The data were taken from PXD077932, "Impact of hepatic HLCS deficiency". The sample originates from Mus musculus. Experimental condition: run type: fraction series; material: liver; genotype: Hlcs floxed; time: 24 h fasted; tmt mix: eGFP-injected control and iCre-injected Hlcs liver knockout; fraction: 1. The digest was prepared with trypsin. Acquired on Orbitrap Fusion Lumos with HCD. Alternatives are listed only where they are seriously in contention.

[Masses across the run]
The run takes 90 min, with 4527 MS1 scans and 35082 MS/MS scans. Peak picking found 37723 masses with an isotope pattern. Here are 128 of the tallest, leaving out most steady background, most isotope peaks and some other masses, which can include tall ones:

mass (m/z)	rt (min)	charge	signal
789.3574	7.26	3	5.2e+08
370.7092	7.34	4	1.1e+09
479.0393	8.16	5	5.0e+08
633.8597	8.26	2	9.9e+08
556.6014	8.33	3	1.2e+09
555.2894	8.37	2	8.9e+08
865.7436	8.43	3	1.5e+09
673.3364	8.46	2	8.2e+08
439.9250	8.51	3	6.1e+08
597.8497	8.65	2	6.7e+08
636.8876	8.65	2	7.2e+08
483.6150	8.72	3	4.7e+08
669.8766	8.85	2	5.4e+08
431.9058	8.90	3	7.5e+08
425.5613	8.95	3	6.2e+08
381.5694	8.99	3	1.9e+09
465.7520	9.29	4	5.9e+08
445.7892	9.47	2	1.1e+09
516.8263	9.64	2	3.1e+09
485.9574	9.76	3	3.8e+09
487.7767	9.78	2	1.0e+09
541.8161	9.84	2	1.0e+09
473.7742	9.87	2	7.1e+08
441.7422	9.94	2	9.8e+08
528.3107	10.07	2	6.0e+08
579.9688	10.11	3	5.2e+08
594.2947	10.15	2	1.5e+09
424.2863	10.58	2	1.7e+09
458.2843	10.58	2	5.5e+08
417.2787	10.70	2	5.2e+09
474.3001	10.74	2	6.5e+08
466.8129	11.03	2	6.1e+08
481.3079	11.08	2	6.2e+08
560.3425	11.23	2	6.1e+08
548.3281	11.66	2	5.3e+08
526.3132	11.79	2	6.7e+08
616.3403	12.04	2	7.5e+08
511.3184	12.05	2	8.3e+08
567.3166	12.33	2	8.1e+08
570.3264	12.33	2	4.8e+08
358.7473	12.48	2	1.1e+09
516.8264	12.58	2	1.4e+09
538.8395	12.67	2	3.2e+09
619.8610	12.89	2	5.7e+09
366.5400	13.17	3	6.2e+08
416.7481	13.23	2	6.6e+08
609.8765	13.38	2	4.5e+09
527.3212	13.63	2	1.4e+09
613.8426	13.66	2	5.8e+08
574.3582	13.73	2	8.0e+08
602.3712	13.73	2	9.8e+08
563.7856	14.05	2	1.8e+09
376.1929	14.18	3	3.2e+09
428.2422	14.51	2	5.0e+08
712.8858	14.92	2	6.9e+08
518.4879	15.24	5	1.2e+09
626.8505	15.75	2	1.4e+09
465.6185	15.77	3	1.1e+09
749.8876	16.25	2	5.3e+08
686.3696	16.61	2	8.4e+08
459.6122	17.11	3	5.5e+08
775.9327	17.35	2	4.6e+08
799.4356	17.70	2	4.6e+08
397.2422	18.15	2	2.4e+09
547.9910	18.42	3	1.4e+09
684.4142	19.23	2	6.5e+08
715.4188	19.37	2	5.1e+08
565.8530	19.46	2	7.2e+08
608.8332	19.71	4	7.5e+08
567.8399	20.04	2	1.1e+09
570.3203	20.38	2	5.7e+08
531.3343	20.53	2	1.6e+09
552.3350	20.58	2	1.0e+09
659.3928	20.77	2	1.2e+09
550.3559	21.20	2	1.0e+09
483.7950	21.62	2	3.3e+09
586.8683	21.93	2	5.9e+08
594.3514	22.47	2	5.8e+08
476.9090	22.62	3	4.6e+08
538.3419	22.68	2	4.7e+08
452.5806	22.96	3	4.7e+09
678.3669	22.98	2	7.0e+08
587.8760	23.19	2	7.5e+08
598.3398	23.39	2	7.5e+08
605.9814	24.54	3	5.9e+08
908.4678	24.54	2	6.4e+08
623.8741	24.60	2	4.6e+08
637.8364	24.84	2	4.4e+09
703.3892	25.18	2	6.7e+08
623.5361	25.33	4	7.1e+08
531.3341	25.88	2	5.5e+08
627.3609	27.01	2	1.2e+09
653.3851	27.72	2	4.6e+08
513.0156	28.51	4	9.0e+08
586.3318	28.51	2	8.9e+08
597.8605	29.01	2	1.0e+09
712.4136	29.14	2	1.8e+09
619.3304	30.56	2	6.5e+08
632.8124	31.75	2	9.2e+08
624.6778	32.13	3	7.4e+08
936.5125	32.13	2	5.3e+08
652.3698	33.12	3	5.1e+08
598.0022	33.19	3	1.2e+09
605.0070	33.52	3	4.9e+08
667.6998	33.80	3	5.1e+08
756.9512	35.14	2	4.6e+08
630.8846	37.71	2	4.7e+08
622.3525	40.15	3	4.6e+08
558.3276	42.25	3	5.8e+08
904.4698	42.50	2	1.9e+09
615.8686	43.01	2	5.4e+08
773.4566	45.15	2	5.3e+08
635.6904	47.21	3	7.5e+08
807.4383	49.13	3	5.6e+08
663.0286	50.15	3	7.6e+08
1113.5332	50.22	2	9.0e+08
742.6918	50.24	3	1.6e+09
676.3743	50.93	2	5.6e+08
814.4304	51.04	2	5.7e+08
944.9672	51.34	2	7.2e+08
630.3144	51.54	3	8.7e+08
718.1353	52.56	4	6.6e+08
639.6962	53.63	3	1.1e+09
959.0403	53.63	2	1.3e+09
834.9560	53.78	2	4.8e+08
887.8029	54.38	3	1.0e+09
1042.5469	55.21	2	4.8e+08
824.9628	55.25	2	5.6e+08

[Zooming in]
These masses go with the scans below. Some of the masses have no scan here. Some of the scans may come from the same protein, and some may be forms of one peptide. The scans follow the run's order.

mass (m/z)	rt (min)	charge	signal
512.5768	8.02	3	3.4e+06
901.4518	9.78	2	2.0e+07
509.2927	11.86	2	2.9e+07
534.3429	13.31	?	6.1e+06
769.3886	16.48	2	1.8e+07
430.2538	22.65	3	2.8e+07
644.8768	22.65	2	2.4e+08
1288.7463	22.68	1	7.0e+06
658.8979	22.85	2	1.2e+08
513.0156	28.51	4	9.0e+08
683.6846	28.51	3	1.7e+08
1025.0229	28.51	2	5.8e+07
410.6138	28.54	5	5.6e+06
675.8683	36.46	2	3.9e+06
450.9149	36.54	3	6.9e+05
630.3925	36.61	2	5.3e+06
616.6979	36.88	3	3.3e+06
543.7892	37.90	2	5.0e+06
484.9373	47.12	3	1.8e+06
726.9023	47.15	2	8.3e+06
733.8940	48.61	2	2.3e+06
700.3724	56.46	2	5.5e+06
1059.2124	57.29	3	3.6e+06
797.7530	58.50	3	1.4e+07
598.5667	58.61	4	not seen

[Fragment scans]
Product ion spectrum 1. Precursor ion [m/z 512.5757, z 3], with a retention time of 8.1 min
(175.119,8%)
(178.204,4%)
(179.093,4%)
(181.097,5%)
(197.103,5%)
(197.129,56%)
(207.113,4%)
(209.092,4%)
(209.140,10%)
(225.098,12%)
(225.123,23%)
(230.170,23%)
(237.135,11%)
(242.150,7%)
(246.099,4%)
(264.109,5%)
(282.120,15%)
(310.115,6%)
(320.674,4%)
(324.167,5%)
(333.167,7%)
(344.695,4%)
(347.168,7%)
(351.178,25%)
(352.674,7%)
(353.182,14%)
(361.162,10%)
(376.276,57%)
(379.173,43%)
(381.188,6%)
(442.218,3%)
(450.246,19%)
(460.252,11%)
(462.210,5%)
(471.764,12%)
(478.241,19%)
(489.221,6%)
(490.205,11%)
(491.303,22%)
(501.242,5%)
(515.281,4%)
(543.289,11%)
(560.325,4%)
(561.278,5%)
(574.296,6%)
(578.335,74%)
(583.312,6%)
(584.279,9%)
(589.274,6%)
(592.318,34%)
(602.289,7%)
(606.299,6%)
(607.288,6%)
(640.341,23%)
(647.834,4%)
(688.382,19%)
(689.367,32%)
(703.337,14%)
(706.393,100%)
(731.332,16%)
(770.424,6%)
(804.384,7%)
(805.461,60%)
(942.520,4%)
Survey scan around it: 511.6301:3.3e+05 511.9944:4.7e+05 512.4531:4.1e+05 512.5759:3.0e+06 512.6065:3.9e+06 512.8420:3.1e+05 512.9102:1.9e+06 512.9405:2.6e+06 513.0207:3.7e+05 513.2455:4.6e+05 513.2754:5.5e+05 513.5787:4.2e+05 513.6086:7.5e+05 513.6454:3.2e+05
Possible peptides:
  REGTGTETPM[+15.9949]IGDR: 90%
Source protein: Peptidyl-prolyl cis-trans isomerase FKBP4 (Fkbp4, P30416)
Explained peaks:
175.119,y1
320.674,y6-CH4SO²⁺
347.168,y3
352.674,y6²⁺
460.252,y4
501.242,b5
543.289,y5-CH4SO
574.296,a6
584.279,b6-H2O
589.274,y5-H2O
602.289,b6
607.288,y5
640.341,y6-CH4SO
703.337,a7
731.332,b7

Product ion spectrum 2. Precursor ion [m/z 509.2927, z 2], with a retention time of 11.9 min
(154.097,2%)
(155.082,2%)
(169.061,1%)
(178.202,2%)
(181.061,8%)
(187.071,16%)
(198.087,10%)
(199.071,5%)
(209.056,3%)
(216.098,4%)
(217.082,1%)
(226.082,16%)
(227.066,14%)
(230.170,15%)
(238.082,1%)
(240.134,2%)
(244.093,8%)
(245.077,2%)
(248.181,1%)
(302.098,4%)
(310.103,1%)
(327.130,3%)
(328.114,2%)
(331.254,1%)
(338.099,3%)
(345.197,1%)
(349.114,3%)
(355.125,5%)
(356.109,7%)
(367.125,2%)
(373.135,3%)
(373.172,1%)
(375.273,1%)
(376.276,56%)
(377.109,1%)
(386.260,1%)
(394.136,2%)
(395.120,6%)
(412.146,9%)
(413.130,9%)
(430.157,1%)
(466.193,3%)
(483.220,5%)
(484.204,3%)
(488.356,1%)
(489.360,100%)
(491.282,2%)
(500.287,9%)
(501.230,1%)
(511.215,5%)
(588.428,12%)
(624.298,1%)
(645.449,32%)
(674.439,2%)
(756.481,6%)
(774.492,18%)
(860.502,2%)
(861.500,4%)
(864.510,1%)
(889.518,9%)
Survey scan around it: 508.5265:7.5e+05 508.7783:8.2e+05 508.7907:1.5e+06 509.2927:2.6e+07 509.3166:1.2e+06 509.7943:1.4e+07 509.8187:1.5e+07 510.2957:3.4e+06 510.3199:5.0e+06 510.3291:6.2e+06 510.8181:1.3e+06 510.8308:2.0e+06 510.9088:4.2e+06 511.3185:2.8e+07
Possible peptides:
  QDEGVLK[+229.1629]: 99%
Source protein: Peptidyl-prolyl cis-trans isomerase FKBP4 (Fkbp4, P30416)
Explained peaks:
169.061,int(EG-H2O)
187.071,int(EG)
216.098,a2
217.082,int(DE-CO)
226.082,b2-H2O
227.066,b2-NH3
230.170,intact tag
244.093,b2
245.077,int(DE)
302.098,int(DEG)
355.125,b3-H2O
356.109,b3-NH3
373.135,b3
376.276,y1
412.146,b4-H2O
413.130,b4-NH3
430.157,b4
489.360,y2
500.287,p-H2O²⁺
511.215,b5-H2O
588.428,y3
624.298,b6-H2O
645.449,y4
756.481,y5-H2O
774.492,y5
889.518,y6

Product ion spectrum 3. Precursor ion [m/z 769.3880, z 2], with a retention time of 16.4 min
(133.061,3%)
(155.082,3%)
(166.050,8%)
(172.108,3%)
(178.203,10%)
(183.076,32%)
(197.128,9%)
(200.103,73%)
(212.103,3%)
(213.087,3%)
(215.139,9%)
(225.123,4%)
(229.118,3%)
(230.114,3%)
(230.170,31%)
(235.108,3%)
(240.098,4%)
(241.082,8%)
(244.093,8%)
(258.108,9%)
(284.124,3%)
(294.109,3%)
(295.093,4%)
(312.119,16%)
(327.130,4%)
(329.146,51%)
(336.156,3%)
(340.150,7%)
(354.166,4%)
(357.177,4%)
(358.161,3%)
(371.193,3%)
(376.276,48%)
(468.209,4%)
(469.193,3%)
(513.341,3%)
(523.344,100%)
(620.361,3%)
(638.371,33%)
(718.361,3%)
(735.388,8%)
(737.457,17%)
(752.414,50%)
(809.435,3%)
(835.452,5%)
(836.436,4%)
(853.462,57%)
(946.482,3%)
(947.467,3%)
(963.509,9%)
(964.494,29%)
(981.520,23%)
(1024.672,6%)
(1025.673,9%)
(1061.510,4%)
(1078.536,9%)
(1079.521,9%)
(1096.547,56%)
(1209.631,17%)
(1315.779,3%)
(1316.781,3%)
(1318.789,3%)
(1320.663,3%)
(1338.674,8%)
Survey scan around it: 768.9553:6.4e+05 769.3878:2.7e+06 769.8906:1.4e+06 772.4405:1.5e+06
Possible peptides:
  AQEIDQTNDFK[+229.1629]: 99%
Source protein: Isovaleryl-CoA dehydrogenase, mitochondrial (Ivd, Q9JHI5)
Explained peaks:
172.108,a2
183.076,b2-NH3
200.103,b2
212.103,int(QT-H2O)
229.118,int(ID)
230.114,int(QT)
230.170,intact tag
240.098,int(QE-H2O)
244.093,int(DQ)
258.108,int(QE)
312.119,b3-NH3
329.146,b3
340.150,int(EID-H2O)
357.177,int(IDQ)
358.161,int(EID)
371.193,int(QEI)
376.276,y1
523.344,y2
620.361,y3-H2O
638.371,y3
735.388,y4-NH3
752.414,y4
835.452,y5-H2O
836.436,y5-NH3
853.462,y5
963.509,y6-H2O
964.494,y6-NH3
981.520,y6
1078.536,y7-H2O
1079.521,y7-NH3
1096.547,y7
1209.631,y8
1320.663,y9-H2O
1338.674,y9

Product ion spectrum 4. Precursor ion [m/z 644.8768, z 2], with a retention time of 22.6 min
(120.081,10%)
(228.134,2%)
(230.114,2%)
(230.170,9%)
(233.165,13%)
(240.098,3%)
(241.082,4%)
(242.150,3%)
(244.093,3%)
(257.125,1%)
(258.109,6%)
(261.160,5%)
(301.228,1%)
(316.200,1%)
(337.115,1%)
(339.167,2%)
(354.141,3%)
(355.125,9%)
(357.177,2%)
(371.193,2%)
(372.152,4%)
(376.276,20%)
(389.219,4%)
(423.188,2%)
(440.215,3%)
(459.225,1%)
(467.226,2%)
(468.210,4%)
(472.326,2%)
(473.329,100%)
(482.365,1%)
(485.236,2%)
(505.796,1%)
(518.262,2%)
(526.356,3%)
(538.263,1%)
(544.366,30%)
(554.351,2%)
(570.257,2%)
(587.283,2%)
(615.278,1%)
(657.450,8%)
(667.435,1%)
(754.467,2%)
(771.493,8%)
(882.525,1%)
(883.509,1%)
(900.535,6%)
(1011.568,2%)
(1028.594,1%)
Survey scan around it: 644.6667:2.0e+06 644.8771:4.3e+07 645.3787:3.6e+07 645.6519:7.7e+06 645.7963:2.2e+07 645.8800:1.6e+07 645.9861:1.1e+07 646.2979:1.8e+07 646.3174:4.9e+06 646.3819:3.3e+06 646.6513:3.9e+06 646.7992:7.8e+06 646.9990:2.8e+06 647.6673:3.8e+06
Possible peptides:
  FLQENLAPK[+229.1629]: 99%
Source protein: Isovaleryl-CoA dehydrogenase, mitochondrial (Ivd, Q9JHI5)
Explained peaks:
120.081,immonium F
228.134,int(NL)
230.114,int(QE-CO)
230.170,intact tag
233.165,a2
240.098,int(QE-H2O)
242.150,int(LQ)
244.093,int(EN)
258.109,int(QE)
261.160,b2
339.167,int(ENL-H2O)
354.141,int(QEN-H2O)
357.177,int(ENL)
371.193,int(LQE)
372.152,int(QEN)
376.276,y1
389.219,b3
473.329,y2
485.236,int(LQEN)
505.796,y7-H2O²⁺
518.262,b4
526.356,y3-H2O
544.366,y3
615.278,b5-NH3
657.450,y4
754.467,y5-NH3
771.493,y5
882.525,y6-H2O
883.509,y6-NH3
900.535,y6
1011.568,y7-NH3
1028.594,y7

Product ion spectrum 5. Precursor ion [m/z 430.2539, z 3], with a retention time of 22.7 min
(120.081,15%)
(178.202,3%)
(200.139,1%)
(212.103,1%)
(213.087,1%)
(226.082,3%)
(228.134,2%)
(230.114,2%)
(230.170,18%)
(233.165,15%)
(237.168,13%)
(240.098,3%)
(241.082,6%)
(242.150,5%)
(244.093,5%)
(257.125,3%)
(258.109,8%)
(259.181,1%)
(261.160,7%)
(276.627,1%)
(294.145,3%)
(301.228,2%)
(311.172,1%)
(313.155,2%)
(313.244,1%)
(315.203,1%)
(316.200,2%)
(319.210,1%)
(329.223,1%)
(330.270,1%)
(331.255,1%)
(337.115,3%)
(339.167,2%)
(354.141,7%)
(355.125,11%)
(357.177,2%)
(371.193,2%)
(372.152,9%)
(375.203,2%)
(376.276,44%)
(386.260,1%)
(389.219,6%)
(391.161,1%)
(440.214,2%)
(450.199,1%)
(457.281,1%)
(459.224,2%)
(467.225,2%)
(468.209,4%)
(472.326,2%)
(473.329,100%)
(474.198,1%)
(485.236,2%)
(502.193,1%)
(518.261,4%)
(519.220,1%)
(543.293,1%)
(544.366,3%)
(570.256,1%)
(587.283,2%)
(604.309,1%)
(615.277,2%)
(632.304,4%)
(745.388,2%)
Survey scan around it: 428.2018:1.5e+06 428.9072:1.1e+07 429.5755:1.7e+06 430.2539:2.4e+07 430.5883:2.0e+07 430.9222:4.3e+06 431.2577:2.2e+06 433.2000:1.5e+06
The same neutral mass as scan 4, at another charge and at about the same time. Recurring here: scan 4's b2, b3, b4, y1, y2 and y3.
Possible peptides:
  FLQENLAPK[+229.1629]: 99%
Source protein: Isovaleryl-CoA dehydrogenase, mitochondrial (Ivd, Q9JHI5)
Explained peaks:
120.081,immonium F
200.139,int(NL-CO)
226.082,int(EN-H2O)
228.134,int(NL)
230.114,int(QE-CO)
230.170,intact tag
233.165,a2
237.168,y2²⁺
240.098,int(QE-H2O)
242.150,int(LQ)
244.093,int(EN)
258.109,int(QE)
261.160,b2
339.167,int(ENL-H2O)
354.141,int(QEN-H2O)
357.177,int(ENL)
371.193,int(LQE)
372.152,int(QEN)
376.276,y1
389.219,b3
473.329,y2
485.236,int(LQEN)
518.261,b4
544.366,y3
604.309,a5
615.277,b5-NH3
632.304,b5
745.388,b6

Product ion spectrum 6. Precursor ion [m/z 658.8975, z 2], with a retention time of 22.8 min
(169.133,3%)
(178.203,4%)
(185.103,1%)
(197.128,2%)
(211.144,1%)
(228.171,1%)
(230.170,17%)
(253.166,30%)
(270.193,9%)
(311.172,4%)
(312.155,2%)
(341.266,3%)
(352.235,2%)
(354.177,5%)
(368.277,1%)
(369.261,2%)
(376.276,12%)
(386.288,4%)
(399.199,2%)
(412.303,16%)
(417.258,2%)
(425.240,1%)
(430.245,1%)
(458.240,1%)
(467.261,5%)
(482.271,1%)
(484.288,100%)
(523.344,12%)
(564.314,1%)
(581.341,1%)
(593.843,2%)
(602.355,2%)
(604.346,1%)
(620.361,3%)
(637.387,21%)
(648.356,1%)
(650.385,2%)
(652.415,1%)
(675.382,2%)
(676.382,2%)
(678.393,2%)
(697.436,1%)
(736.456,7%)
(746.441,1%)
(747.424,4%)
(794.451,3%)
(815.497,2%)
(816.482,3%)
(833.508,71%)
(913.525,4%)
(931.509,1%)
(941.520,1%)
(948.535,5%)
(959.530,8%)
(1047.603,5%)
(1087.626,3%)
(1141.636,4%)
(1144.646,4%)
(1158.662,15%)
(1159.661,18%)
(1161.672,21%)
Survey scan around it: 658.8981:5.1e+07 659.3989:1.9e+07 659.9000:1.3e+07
Possible peptides:
  LRVDPVNFK[+229.1629]: 99%
Source protein: Hemoglobin subunit alpha (Hba, P01942) (or a close relative)
Explained peaks:
169.133,int(PV-CO)
197.128,int(PV)
230.170,intact tag
253.166,b2-NH3
270.193,b2
311.172,int(PVN)
312.155,int(VDP)
341.266,a3
352.235,b3-NH3
369.261,b3
376.276,y1
417.258,y5²⁺
458.240,int(PVNF)
467.261,b4-NH3
484.288,b4
523.344,y2
564.314,b5-NH3
581.341,b5
593.843,y8-NH3²⁺
602.355,y8²⁺
620.361,y3-NH3
637.387,y3
650.385,p-NH3²⁺
736.456,y4
794.451,b7
816.482,y5-NH3
833.508,y5
913.525,a8
931.509,y6-NH3
941.520,b8
948.535,y6
1047.603,y7

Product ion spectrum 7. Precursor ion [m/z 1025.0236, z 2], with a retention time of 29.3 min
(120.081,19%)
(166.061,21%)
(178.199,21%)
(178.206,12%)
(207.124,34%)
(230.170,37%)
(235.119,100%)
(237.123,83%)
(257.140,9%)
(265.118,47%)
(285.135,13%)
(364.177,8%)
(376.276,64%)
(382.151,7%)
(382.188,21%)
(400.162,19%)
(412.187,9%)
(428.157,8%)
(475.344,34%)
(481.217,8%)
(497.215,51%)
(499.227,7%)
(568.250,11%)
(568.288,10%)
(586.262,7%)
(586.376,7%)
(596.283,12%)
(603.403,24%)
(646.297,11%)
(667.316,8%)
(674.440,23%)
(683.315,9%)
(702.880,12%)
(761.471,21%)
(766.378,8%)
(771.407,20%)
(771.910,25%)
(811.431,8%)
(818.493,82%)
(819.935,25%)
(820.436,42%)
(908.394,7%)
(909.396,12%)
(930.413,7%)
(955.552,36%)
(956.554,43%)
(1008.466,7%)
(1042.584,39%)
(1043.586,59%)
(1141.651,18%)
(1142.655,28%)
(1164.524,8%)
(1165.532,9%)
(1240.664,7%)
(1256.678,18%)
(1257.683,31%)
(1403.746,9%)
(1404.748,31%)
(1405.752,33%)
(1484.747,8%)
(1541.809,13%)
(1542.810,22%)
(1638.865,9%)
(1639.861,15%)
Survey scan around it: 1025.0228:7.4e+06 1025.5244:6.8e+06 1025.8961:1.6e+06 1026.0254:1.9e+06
Possible peptides:
  TYFPHFDVSHGSAQVK[+229.1629]: 99%
Source protein: Hemoglobin subunit alpha (Hba, P01942) (or a close relative)
Explained peaks:
120.081,immonium F
230.170,intact tag
237.123,a2
265.118,b2
376.276,y1
382.188,int(FPH)
400.162,int(HFD)
412.187,b3
475.344,y2
497.215,int(PHFD)
499.227,int(HFDV)
586.376,y3-NH3
596.283,int(PHFDV)
603.403,y3
646.297,b5
674.440,y4
683.315,int(PHFDVS)
761.471,y5
818.493,y6
908.394,b7
955.552,y7
956.554,y7 13C
1042.584,y8
1141.651,y9
1256.678,y10
1403.746,y11

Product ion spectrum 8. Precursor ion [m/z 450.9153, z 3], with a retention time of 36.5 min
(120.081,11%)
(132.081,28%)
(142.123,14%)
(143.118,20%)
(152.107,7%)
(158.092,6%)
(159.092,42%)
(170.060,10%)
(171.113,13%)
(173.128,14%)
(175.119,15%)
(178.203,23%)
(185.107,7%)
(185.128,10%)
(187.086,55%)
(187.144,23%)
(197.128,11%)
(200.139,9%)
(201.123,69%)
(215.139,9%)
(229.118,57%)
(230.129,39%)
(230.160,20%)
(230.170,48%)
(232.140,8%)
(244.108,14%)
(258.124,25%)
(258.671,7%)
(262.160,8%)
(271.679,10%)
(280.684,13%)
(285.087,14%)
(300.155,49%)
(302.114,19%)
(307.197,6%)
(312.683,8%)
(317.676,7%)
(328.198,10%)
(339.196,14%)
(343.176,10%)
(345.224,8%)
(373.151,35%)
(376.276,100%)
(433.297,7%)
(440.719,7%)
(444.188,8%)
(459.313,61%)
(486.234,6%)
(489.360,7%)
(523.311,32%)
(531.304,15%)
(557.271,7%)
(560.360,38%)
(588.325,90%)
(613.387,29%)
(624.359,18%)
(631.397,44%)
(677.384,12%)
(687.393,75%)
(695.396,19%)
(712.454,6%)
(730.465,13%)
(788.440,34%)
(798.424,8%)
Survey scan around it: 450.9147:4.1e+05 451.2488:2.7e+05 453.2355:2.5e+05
Possible peptides:
  AWDIAVATM[+15.9949]K[+229.1629]: 99%
Source protein: Peptidyl-prolyl cis-trans isomerase FKBP4 (Fkbp4, P30416)
Explained peaks:
159.092,immonium W
230.129,a2
230.160,y2-CH4SO²⁺
230.170,intact tag
258.124,b2
262.160,y2²⁺
280.684,y3-CH4SO²⁺
300.155,int(DIA)
312.683,y3²⁺
339.196,y4-H2O²⁺
373.151,b3
376.276,y1
459.313,y2-CH4SO
486.234,b4
523.311,y2
557.271,b5
560.360,y3-CH4SO
624.359,y3
631.397,y4-CH4SO
677.384,y4-H2O
695.396,y4
730.465,y5-CH4SO

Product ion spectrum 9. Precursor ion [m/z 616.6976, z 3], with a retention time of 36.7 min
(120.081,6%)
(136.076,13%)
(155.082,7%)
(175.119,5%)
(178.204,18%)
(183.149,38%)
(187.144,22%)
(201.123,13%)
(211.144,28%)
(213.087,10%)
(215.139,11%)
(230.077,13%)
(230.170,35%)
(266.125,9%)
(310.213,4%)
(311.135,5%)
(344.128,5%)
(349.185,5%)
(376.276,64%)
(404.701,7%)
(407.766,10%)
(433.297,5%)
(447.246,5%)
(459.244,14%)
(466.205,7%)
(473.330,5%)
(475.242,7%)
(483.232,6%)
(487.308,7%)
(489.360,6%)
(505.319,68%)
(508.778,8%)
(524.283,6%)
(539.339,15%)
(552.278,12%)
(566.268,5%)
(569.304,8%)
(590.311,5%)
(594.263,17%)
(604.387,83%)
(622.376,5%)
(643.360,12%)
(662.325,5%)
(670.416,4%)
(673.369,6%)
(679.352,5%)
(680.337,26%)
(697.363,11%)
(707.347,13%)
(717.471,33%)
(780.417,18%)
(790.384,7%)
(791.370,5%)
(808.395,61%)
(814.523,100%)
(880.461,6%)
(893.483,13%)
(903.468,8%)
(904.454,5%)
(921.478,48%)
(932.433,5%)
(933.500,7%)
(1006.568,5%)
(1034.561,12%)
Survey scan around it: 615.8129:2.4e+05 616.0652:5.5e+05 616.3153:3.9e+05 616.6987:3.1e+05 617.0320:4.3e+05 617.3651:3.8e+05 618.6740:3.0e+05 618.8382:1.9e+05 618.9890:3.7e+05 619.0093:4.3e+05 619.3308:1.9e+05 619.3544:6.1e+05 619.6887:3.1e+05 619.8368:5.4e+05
Possible peptides:
  TLAEHQQLIPLVEK[+229.1629]: 99%
Source protein: Ubiquitin carboxyl-terminal hydrolase isozyme L5 (Uchl5, Q9WUP7)
Explained peaks:
183.149,int(IP-CO)
187.144,a2
211.144,int(IP)
215.139,b2
230.170,intact tag
266.125,int(HQ)
310.213,int(PLV)
376.276,y1
404.701,b7²⁺
407.766,y5²⁺
466.205,int(AEHQ)
487.308,y2-H2O
505.319,y2
508.778,b9-H2O²⁺
524.283,a5
552.278,b5
604.387,y3
662.325,b6-H2O
680.337,b6
717.471,y4
790.384,b7-H2O
791.370,b7-NH3
808.395,b7
814.523,y5
893.483,a8
903.468,b8-H2O
904.454,b8-NH3
921.478,b8
1006.568,a9
1034.561,b9

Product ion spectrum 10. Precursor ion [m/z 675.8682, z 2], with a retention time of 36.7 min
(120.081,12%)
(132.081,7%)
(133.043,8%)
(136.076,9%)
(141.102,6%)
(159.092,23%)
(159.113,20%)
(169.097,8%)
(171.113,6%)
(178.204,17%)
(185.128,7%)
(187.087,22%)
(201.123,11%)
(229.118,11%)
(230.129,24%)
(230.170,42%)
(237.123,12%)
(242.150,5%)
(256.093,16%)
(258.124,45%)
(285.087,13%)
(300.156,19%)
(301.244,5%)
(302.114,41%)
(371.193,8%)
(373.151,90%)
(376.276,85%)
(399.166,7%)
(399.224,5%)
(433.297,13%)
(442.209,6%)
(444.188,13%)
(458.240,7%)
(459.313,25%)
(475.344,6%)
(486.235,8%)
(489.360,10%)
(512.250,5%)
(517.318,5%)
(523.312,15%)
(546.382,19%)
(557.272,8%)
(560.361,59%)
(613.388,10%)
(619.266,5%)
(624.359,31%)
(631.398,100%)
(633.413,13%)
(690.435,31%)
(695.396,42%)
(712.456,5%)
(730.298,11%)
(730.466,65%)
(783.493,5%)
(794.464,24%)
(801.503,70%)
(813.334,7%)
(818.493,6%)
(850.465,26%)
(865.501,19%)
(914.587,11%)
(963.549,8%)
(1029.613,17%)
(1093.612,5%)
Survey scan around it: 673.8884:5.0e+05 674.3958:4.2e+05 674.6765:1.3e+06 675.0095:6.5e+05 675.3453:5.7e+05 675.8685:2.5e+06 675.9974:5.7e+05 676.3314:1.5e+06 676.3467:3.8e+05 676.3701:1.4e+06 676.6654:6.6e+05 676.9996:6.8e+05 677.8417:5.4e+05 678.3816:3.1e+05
The same neutral mass as scan 8, at another charge and at about the same time. Shared peaks include that scan's b2, b3, b4, b5, y1, y2, y3 and y4.
Possible peptides:
  AWDIAVATM[+15.9949]K[+229.1629]: 99%
Source protein: Peptidyl-prolyl cis-trans isomerase FKBP4 (Fkbp4, P30416)
Explained peaks:
159.092,immonium W
230.129,a2
230.170,intact tag
242.150,int(AVA)
258.124,b2
300.156,int(DIA)
373.151,b3
376.276,y1
399.224,int(DIAV)
458.240,a4
459.313,y2-CH4SO
486.235,b4
523.312,y2
557.272,b5
560.361,y3-CH4SO
624.359,y3
631.398,y4-CH4SO
695.396,y4
730.466,y5-CH4SO
794.464,y5
801.503,y6-CH4SO
865.501,y6
914.587,y7-CH4SO
1029.613,y8-CH4SO
1093.612,y8

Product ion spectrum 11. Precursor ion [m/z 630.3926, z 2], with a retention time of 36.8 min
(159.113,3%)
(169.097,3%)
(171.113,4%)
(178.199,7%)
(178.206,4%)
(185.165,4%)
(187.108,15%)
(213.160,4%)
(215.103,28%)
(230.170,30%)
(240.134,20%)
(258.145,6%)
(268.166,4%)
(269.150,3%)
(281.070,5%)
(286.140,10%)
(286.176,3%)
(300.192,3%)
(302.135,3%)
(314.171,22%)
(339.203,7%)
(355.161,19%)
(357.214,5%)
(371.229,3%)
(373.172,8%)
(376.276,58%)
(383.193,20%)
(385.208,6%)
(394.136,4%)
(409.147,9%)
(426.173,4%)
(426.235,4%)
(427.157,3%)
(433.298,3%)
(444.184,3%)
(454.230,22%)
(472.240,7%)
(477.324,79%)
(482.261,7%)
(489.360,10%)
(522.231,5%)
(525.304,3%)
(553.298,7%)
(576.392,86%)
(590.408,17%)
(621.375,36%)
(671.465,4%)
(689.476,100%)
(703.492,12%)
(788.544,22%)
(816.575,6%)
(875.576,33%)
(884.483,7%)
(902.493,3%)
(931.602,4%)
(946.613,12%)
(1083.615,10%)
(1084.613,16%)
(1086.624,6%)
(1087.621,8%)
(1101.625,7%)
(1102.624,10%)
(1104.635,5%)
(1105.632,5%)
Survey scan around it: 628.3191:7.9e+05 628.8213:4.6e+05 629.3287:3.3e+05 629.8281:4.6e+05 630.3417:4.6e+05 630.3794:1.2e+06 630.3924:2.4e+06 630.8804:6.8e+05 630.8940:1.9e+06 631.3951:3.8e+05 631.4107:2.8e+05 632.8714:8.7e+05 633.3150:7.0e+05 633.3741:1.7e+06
Possible peptides:
  VDVASVIVTK[+229.1629]: 99%
Source protein: Signal recognition particle subunit SRP54 (Srp54, P14576)
Explained peaks:
171.113,int(VA)
185.165,int(VI-CO)
187.108,a2
213.160,int(VI)
215.103,b2
230.170,intact tag
240.134,int(VAS-H2O)
258.145,int(VAS)
286.140,int(DVA)
286.176,a3
300.192,int(SVI)
314.171,b3
357.214,a4
371.229,int(ASVI)
373.172,int(DVAS)
376.276,y1
385.208,b4
454.230,b5-H2O
472.240,b5
477.324,y2
553.298,b6-H2O
576.392,y3
671.465,y4-H2O
689.476,y4
788.544,y5
875.576,y6
946.613,y7

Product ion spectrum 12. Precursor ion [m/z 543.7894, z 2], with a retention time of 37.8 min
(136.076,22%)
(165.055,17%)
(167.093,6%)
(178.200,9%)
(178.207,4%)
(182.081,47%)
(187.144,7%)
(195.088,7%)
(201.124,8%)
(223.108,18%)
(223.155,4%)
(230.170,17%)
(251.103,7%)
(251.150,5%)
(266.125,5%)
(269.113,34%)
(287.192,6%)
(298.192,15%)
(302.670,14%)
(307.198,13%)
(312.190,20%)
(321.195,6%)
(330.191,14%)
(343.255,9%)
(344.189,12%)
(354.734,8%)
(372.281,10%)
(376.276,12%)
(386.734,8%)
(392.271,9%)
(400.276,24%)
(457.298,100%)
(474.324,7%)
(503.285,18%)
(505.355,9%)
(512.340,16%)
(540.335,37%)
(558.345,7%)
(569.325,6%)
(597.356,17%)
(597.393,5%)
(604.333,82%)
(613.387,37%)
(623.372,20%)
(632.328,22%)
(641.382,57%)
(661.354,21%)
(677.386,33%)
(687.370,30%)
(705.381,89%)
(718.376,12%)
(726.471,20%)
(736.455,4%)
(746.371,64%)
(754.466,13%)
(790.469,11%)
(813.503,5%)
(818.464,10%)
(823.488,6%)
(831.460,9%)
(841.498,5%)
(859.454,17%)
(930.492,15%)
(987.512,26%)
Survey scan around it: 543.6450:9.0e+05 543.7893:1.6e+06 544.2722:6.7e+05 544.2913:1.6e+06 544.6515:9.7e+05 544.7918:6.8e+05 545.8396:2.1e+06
Possible peptides:
  [+229.1629]-GLGM[+15.9949]TLSY: 99%
Source protein: NADH dehydrogenase [ubiquinone] iron-sulfur protein 8, mitochondrial (Ndufs8, Q8K3J1)
Explained peaks:
136.076,immonium Y
182.081,y1
230.170,intact tag
251.103,y2-H2O
269.113,y2
287.192,b1
372.281,a2
400.276,b2
457.298,b3
540.335,b4-CH4SO
604.333,b4
641.382,b5-CH4SO
677.386,a5
687.370,b5-H2O
705.381,b5
754.466,b6-CH4SO
790.469,a6
818.464,b6
841.498,b7-CH4SO

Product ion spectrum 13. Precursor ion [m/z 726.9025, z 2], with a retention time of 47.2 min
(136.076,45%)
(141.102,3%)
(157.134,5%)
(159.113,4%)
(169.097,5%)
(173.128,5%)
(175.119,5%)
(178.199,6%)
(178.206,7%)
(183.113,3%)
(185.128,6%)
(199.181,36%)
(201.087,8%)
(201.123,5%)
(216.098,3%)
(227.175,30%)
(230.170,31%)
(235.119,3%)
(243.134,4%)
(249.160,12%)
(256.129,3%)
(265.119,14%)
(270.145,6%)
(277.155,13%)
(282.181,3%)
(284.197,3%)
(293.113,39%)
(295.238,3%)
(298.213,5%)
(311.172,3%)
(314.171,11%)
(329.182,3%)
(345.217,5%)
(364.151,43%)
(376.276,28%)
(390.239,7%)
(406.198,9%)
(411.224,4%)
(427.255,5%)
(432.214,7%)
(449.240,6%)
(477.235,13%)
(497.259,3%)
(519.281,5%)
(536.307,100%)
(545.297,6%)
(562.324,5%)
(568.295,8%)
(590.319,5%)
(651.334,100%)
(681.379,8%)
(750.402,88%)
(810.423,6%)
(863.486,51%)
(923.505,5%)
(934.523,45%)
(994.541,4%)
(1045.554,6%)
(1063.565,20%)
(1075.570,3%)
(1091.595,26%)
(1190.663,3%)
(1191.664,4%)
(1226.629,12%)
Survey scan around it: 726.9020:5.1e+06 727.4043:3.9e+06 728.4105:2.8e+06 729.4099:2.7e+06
Possible peptides:
  LLYEALVDC[+57.0215]K[+229.1629]: 99%
Source protein: Eukaryotic translation initiation factor 3 subunit M (Eif3m, Q99JX4)
Explained peaks:
136.076,immonium Y
157.134,int(AL-CO)
185.128,int(AL)
199.181,a2
201.087,int(EA)
227.175,b2
230.170,intact tag
249.160,int(LY-CO)
265.119,int(YE-CO)
277.155,int(LY)
284.197,int(ALV)
293.113,int(YE)
314.171,int(EAL)
364.151,int(YEA)
376.276,y1
390.239,b3
406.198,int(LYE)
477.235,int(LYEA)
519.281,b4
536.307,y2
562.324,a5
590.319,b5
651.334,y3
750.402,y4
863.486,y5
934.523,y6
1045.554,y7-H2O
1063.565,y7
1226.629,y8

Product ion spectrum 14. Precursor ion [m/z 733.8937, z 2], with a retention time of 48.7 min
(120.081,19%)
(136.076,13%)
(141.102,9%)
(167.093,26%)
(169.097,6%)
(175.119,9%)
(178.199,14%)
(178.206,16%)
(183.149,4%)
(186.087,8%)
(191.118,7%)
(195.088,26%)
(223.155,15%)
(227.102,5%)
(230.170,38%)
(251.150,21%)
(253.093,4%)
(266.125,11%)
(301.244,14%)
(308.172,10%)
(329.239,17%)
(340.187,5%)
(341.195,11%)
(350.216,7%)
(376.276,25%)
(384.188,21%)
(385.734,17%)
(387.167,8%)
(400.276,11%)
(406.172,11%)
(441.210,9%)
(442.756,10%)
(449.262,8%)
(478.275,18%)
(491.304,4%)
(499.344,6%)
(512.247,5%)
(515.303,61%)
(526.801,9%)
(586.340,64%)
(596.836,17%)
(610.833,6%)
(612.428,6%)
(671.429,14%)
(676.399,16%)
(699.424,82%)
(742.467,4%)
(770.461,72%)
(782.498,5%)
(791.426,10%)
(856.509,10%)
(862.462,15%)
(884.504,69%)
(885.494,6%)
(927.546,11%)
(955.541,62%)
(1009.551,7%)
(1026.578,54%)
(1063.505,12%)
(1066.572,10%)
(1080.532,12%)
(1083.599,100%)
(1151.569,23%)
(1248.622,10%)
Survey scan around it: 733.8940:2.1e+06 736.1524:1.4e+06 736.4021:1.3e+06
Possible peptides:
  [+229.1629]-VADALANAAGHLD: 99%
Source protein: a variant or close relative of Hemoglobin subunit alpha (Hba, P01942)
Explained peaks:
167.093,int(GH-CO)
186.087,int(AN)
195.088,int(GH)
223.155,int(HL-CO)
230.170,intact tag
251.150,int(HL)
266.125,int(AGH)
301.244,a1
308.172,int(GHL)
329.239,b1
384.188,y3
400.276,b2
441.210,y4
512.247,y5
515.303,b3
586.340,b4
610.833,b11²⁺
671.429,a5
699.424,b5
742.467,a6
770.461,b6
856.509,a7
884.504,b7
927.546,a8
955.541,b8
1009.551,b9-NH3
1026.578,b9
1066.572,b10-NH3
1083.599,b10

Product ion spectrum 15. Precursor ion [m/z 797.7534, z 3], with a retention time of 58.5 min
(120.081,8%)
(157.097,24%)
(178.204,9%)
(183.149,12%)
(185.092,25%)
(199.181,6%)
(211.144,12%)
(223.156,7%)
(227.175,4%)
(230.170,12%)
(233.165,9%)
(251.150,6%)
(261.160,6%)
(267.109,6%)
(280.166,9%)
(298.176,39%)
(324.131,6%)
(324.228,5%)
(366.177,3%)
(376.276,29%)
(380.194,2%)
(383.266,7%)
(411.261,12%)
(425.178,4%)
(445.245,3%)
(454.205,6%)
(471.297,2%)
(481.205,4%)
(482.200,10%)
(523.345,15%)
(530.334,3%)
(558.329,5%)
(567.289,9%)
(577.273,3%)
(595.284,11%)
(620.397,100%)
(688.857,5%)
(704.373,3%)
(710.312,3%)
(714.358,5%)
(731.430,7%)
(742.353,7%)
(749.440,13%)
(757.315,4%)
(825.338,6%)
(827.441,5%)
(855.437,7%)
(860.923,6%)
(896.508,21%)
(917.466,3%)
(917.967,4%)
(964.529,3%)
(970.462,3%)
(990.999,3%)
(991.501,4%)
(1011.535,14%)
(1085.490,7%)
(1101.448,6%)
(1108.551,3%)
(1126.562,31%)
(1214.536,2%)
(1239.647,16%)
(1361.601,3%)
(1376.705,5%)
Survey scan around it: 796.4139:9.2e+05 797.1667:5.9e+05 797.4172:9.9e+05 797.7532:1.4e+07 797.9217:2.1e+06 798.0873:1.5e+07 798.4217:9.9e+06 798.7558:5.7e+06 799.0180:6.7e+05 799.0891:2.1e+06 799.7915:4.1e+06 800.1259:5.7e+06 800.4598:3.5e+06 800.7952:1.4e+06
Possible peptides:
  SPIIFIGTGEHIDDFEPFK[+229.1629]: 99%
Source protein: Signal recognition particle subunit SRP54 (Srp54, P14576)
Explained peaks:
120.081,immonium F
157.097,a2
183.149,int(PI-CO)
185.092,b2
199.181,int(II-CO)
211.144,int(PI)
223.156,int(HI-CO)
227.175,int(II)
230.170,intact tag
233.165,int(IF-CO)
251.150,int(HI)
261.160,int(IF)
267.109,int(EH)
280.166,b3-H2O
298.176,b3
324.131,int(GEH)
324.228,int(PII)
366.177,int(HID)
376.276,y1
380.194,int(EHI)
383.266,a4
411.261,b4
425.178,int(TGEH)
471.297,int(PIIF)
481.205,int(HIDD)
523.345,y2
530.334,a5
558.329,b5
620.397,y3
688.857,y9²⁺
731.430,y4-H2O
749.440,y4
860.923,y13²⁺
896.508,y5
917.466,y14²⁺
917.967,y14²⁺ 13C
990.999,y15²⁺
991.501,y15²⁺ 13C
1011.535,y6
1108.551,y7-H2O
1126.562,y7
1239.647,y8
1376.705,y9

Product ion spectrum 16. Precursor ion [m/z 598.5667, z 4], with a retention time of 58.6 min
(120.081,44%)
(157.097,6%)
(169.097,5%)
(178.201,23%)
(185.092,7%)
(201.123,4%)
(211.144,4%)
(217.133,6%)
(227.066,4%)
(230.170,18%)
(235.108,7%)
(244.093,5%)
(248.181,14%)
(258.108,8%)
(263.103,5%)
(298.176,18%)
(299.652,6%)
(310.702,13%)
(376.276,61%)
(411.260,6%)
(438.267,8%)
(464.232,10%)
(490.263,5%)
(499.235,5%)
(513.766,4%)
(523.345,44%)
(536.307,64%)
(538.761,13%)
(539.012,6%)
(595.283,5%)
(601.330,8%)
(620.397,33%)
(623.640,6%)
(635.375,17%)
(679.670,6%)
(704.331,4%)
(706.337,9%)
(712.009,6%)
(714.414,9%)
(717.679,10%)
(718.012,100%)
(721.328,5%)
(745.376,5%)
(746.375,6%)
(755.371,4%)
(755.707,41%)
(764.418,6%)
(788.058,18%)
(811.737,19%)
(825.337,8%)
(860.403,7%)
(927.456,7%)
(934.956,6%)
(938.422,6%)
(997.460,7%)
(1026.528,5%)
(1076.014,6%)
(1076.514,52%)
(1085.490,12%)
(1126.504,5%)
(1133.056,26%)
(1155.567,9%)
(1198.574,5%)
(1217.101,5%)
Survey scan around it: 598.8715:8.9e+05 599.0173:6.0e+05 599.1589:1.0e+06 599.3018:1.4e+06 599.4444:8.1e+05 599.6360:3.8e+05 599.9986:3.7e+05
Same neutral mass as scan 15, in a different charge state and at about the same time. Recurring here: that scan's b2, b3, b4, y1, y2 and y3.
Possible peptides:
  SPIIFIGTGEHIDDFEPFK[+229.1629]: 90%
Source protein: Signal recognition particle subunit SRP54 (Srp54, P14576)
Explained peaks:
120.081,immonium F
157.097,a2
185.092,b2
230.170,intact tag
298.176,b3
310.702,y3²⁺
376.276,y1
411.260,b4
523.345,y2
620.397,y3
934.956,b17²⁺

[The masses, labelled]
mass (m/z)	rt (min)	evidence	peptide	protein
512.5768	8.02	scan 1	REGTGTETPM[+15.9949]IGDR	Fkbp4
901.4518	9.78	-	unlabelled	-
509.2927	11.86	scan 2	QDEGVLK[+229.1629]	Fkbp4
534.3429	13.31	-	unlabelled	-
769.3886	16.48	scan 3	AQEIDQTNDFK[+229.1629]	Ivd
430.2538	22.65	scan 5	FLQENLAPK[+229.1629]	Ivd
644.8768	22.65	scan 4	FLQENLAPK[+229.1629]	Ivd
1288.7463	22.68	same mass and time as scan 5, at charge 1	FLQENLAPK[+229.1629]	Ivd
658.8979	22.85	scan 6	LRVDPVNFK[+229.1629]	Hba (or a close relative)
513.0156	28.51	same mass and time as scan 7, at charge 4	TYFPHFDVSHGSAQVK[+229.1629]	Hba (or a close relative)
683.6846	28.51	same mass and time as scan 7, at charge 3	TYFPHFDVSHGSAQVK[+229.1629]	Hba (or a close relative)
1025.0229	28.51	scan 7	TYFPHFDVSHGSAQVK[+229.1629]	Hba (or a close relative)
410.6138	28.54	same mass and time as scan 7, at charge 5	TYFPHFDVSHGSAQVK[+229.1629]	Hba (or a close relative)
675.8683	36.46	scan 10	AWDIAVATM[+15.9949]K[+229.1629]	Fkbp4
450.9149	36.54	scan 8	AWDIAVATM[+15.9949]K[+229.1629]	Fkbp4
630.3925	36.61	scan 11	VDVASVIVTK[+229.1629]	Srp54
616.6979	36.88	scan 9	TLAEHQQLIPLVEK[+229.1629]	Uchl5
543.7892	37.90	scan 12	[+229.1629]-GLGM[+15.9949]TLSY	Ndufs8
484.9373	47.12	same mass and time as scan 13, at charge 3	LLYEALVDC[+57.0215]K[+229.1629]	Eif3m
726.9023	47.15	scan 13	LLYEALVDC[+57.0215]K[+229.1629]	Eif3m
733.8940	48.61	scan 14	[+229.1629]-VADALANAAGHLD	a variant or close relative of Hba
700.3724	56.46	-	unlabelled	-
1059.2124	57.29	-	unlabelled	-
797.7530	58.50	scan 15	SPIIFIGTGEHIDDFEPFK[+229.1629]	Srp54
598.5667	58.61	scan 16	SPIIFIGTGEHIDDFEPFK[+229.1629]	Srp54

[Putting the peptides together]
- Scans 1, 2, 8 and 10: 3 peptides of Peptidyl-prolyl cis-trans isomerase FKBP4 (Fkbp4, P30416). These scans cover residues 29-35, 39-52 and 89-98 of its 458 residues.
- Scans 3, 4 and 5: 2 peptides of Isovaleryl-CoA dehydrogenase, mitochondrial (Ivd, Q9JHI5). These scans cover residues 57-76 of its 424 residues.
- Scans 6, 7 and 14: 3 peptides of Hemoglobin subunit alpha (Hba, P01942) or of its close relatives.
- Scans 11, 15 and 16: 2 peptides of Signal recognition particle subunit SRP54 (Srp54, P14576). These scans cover residues 240-249 and 268-286 of its 504 residues.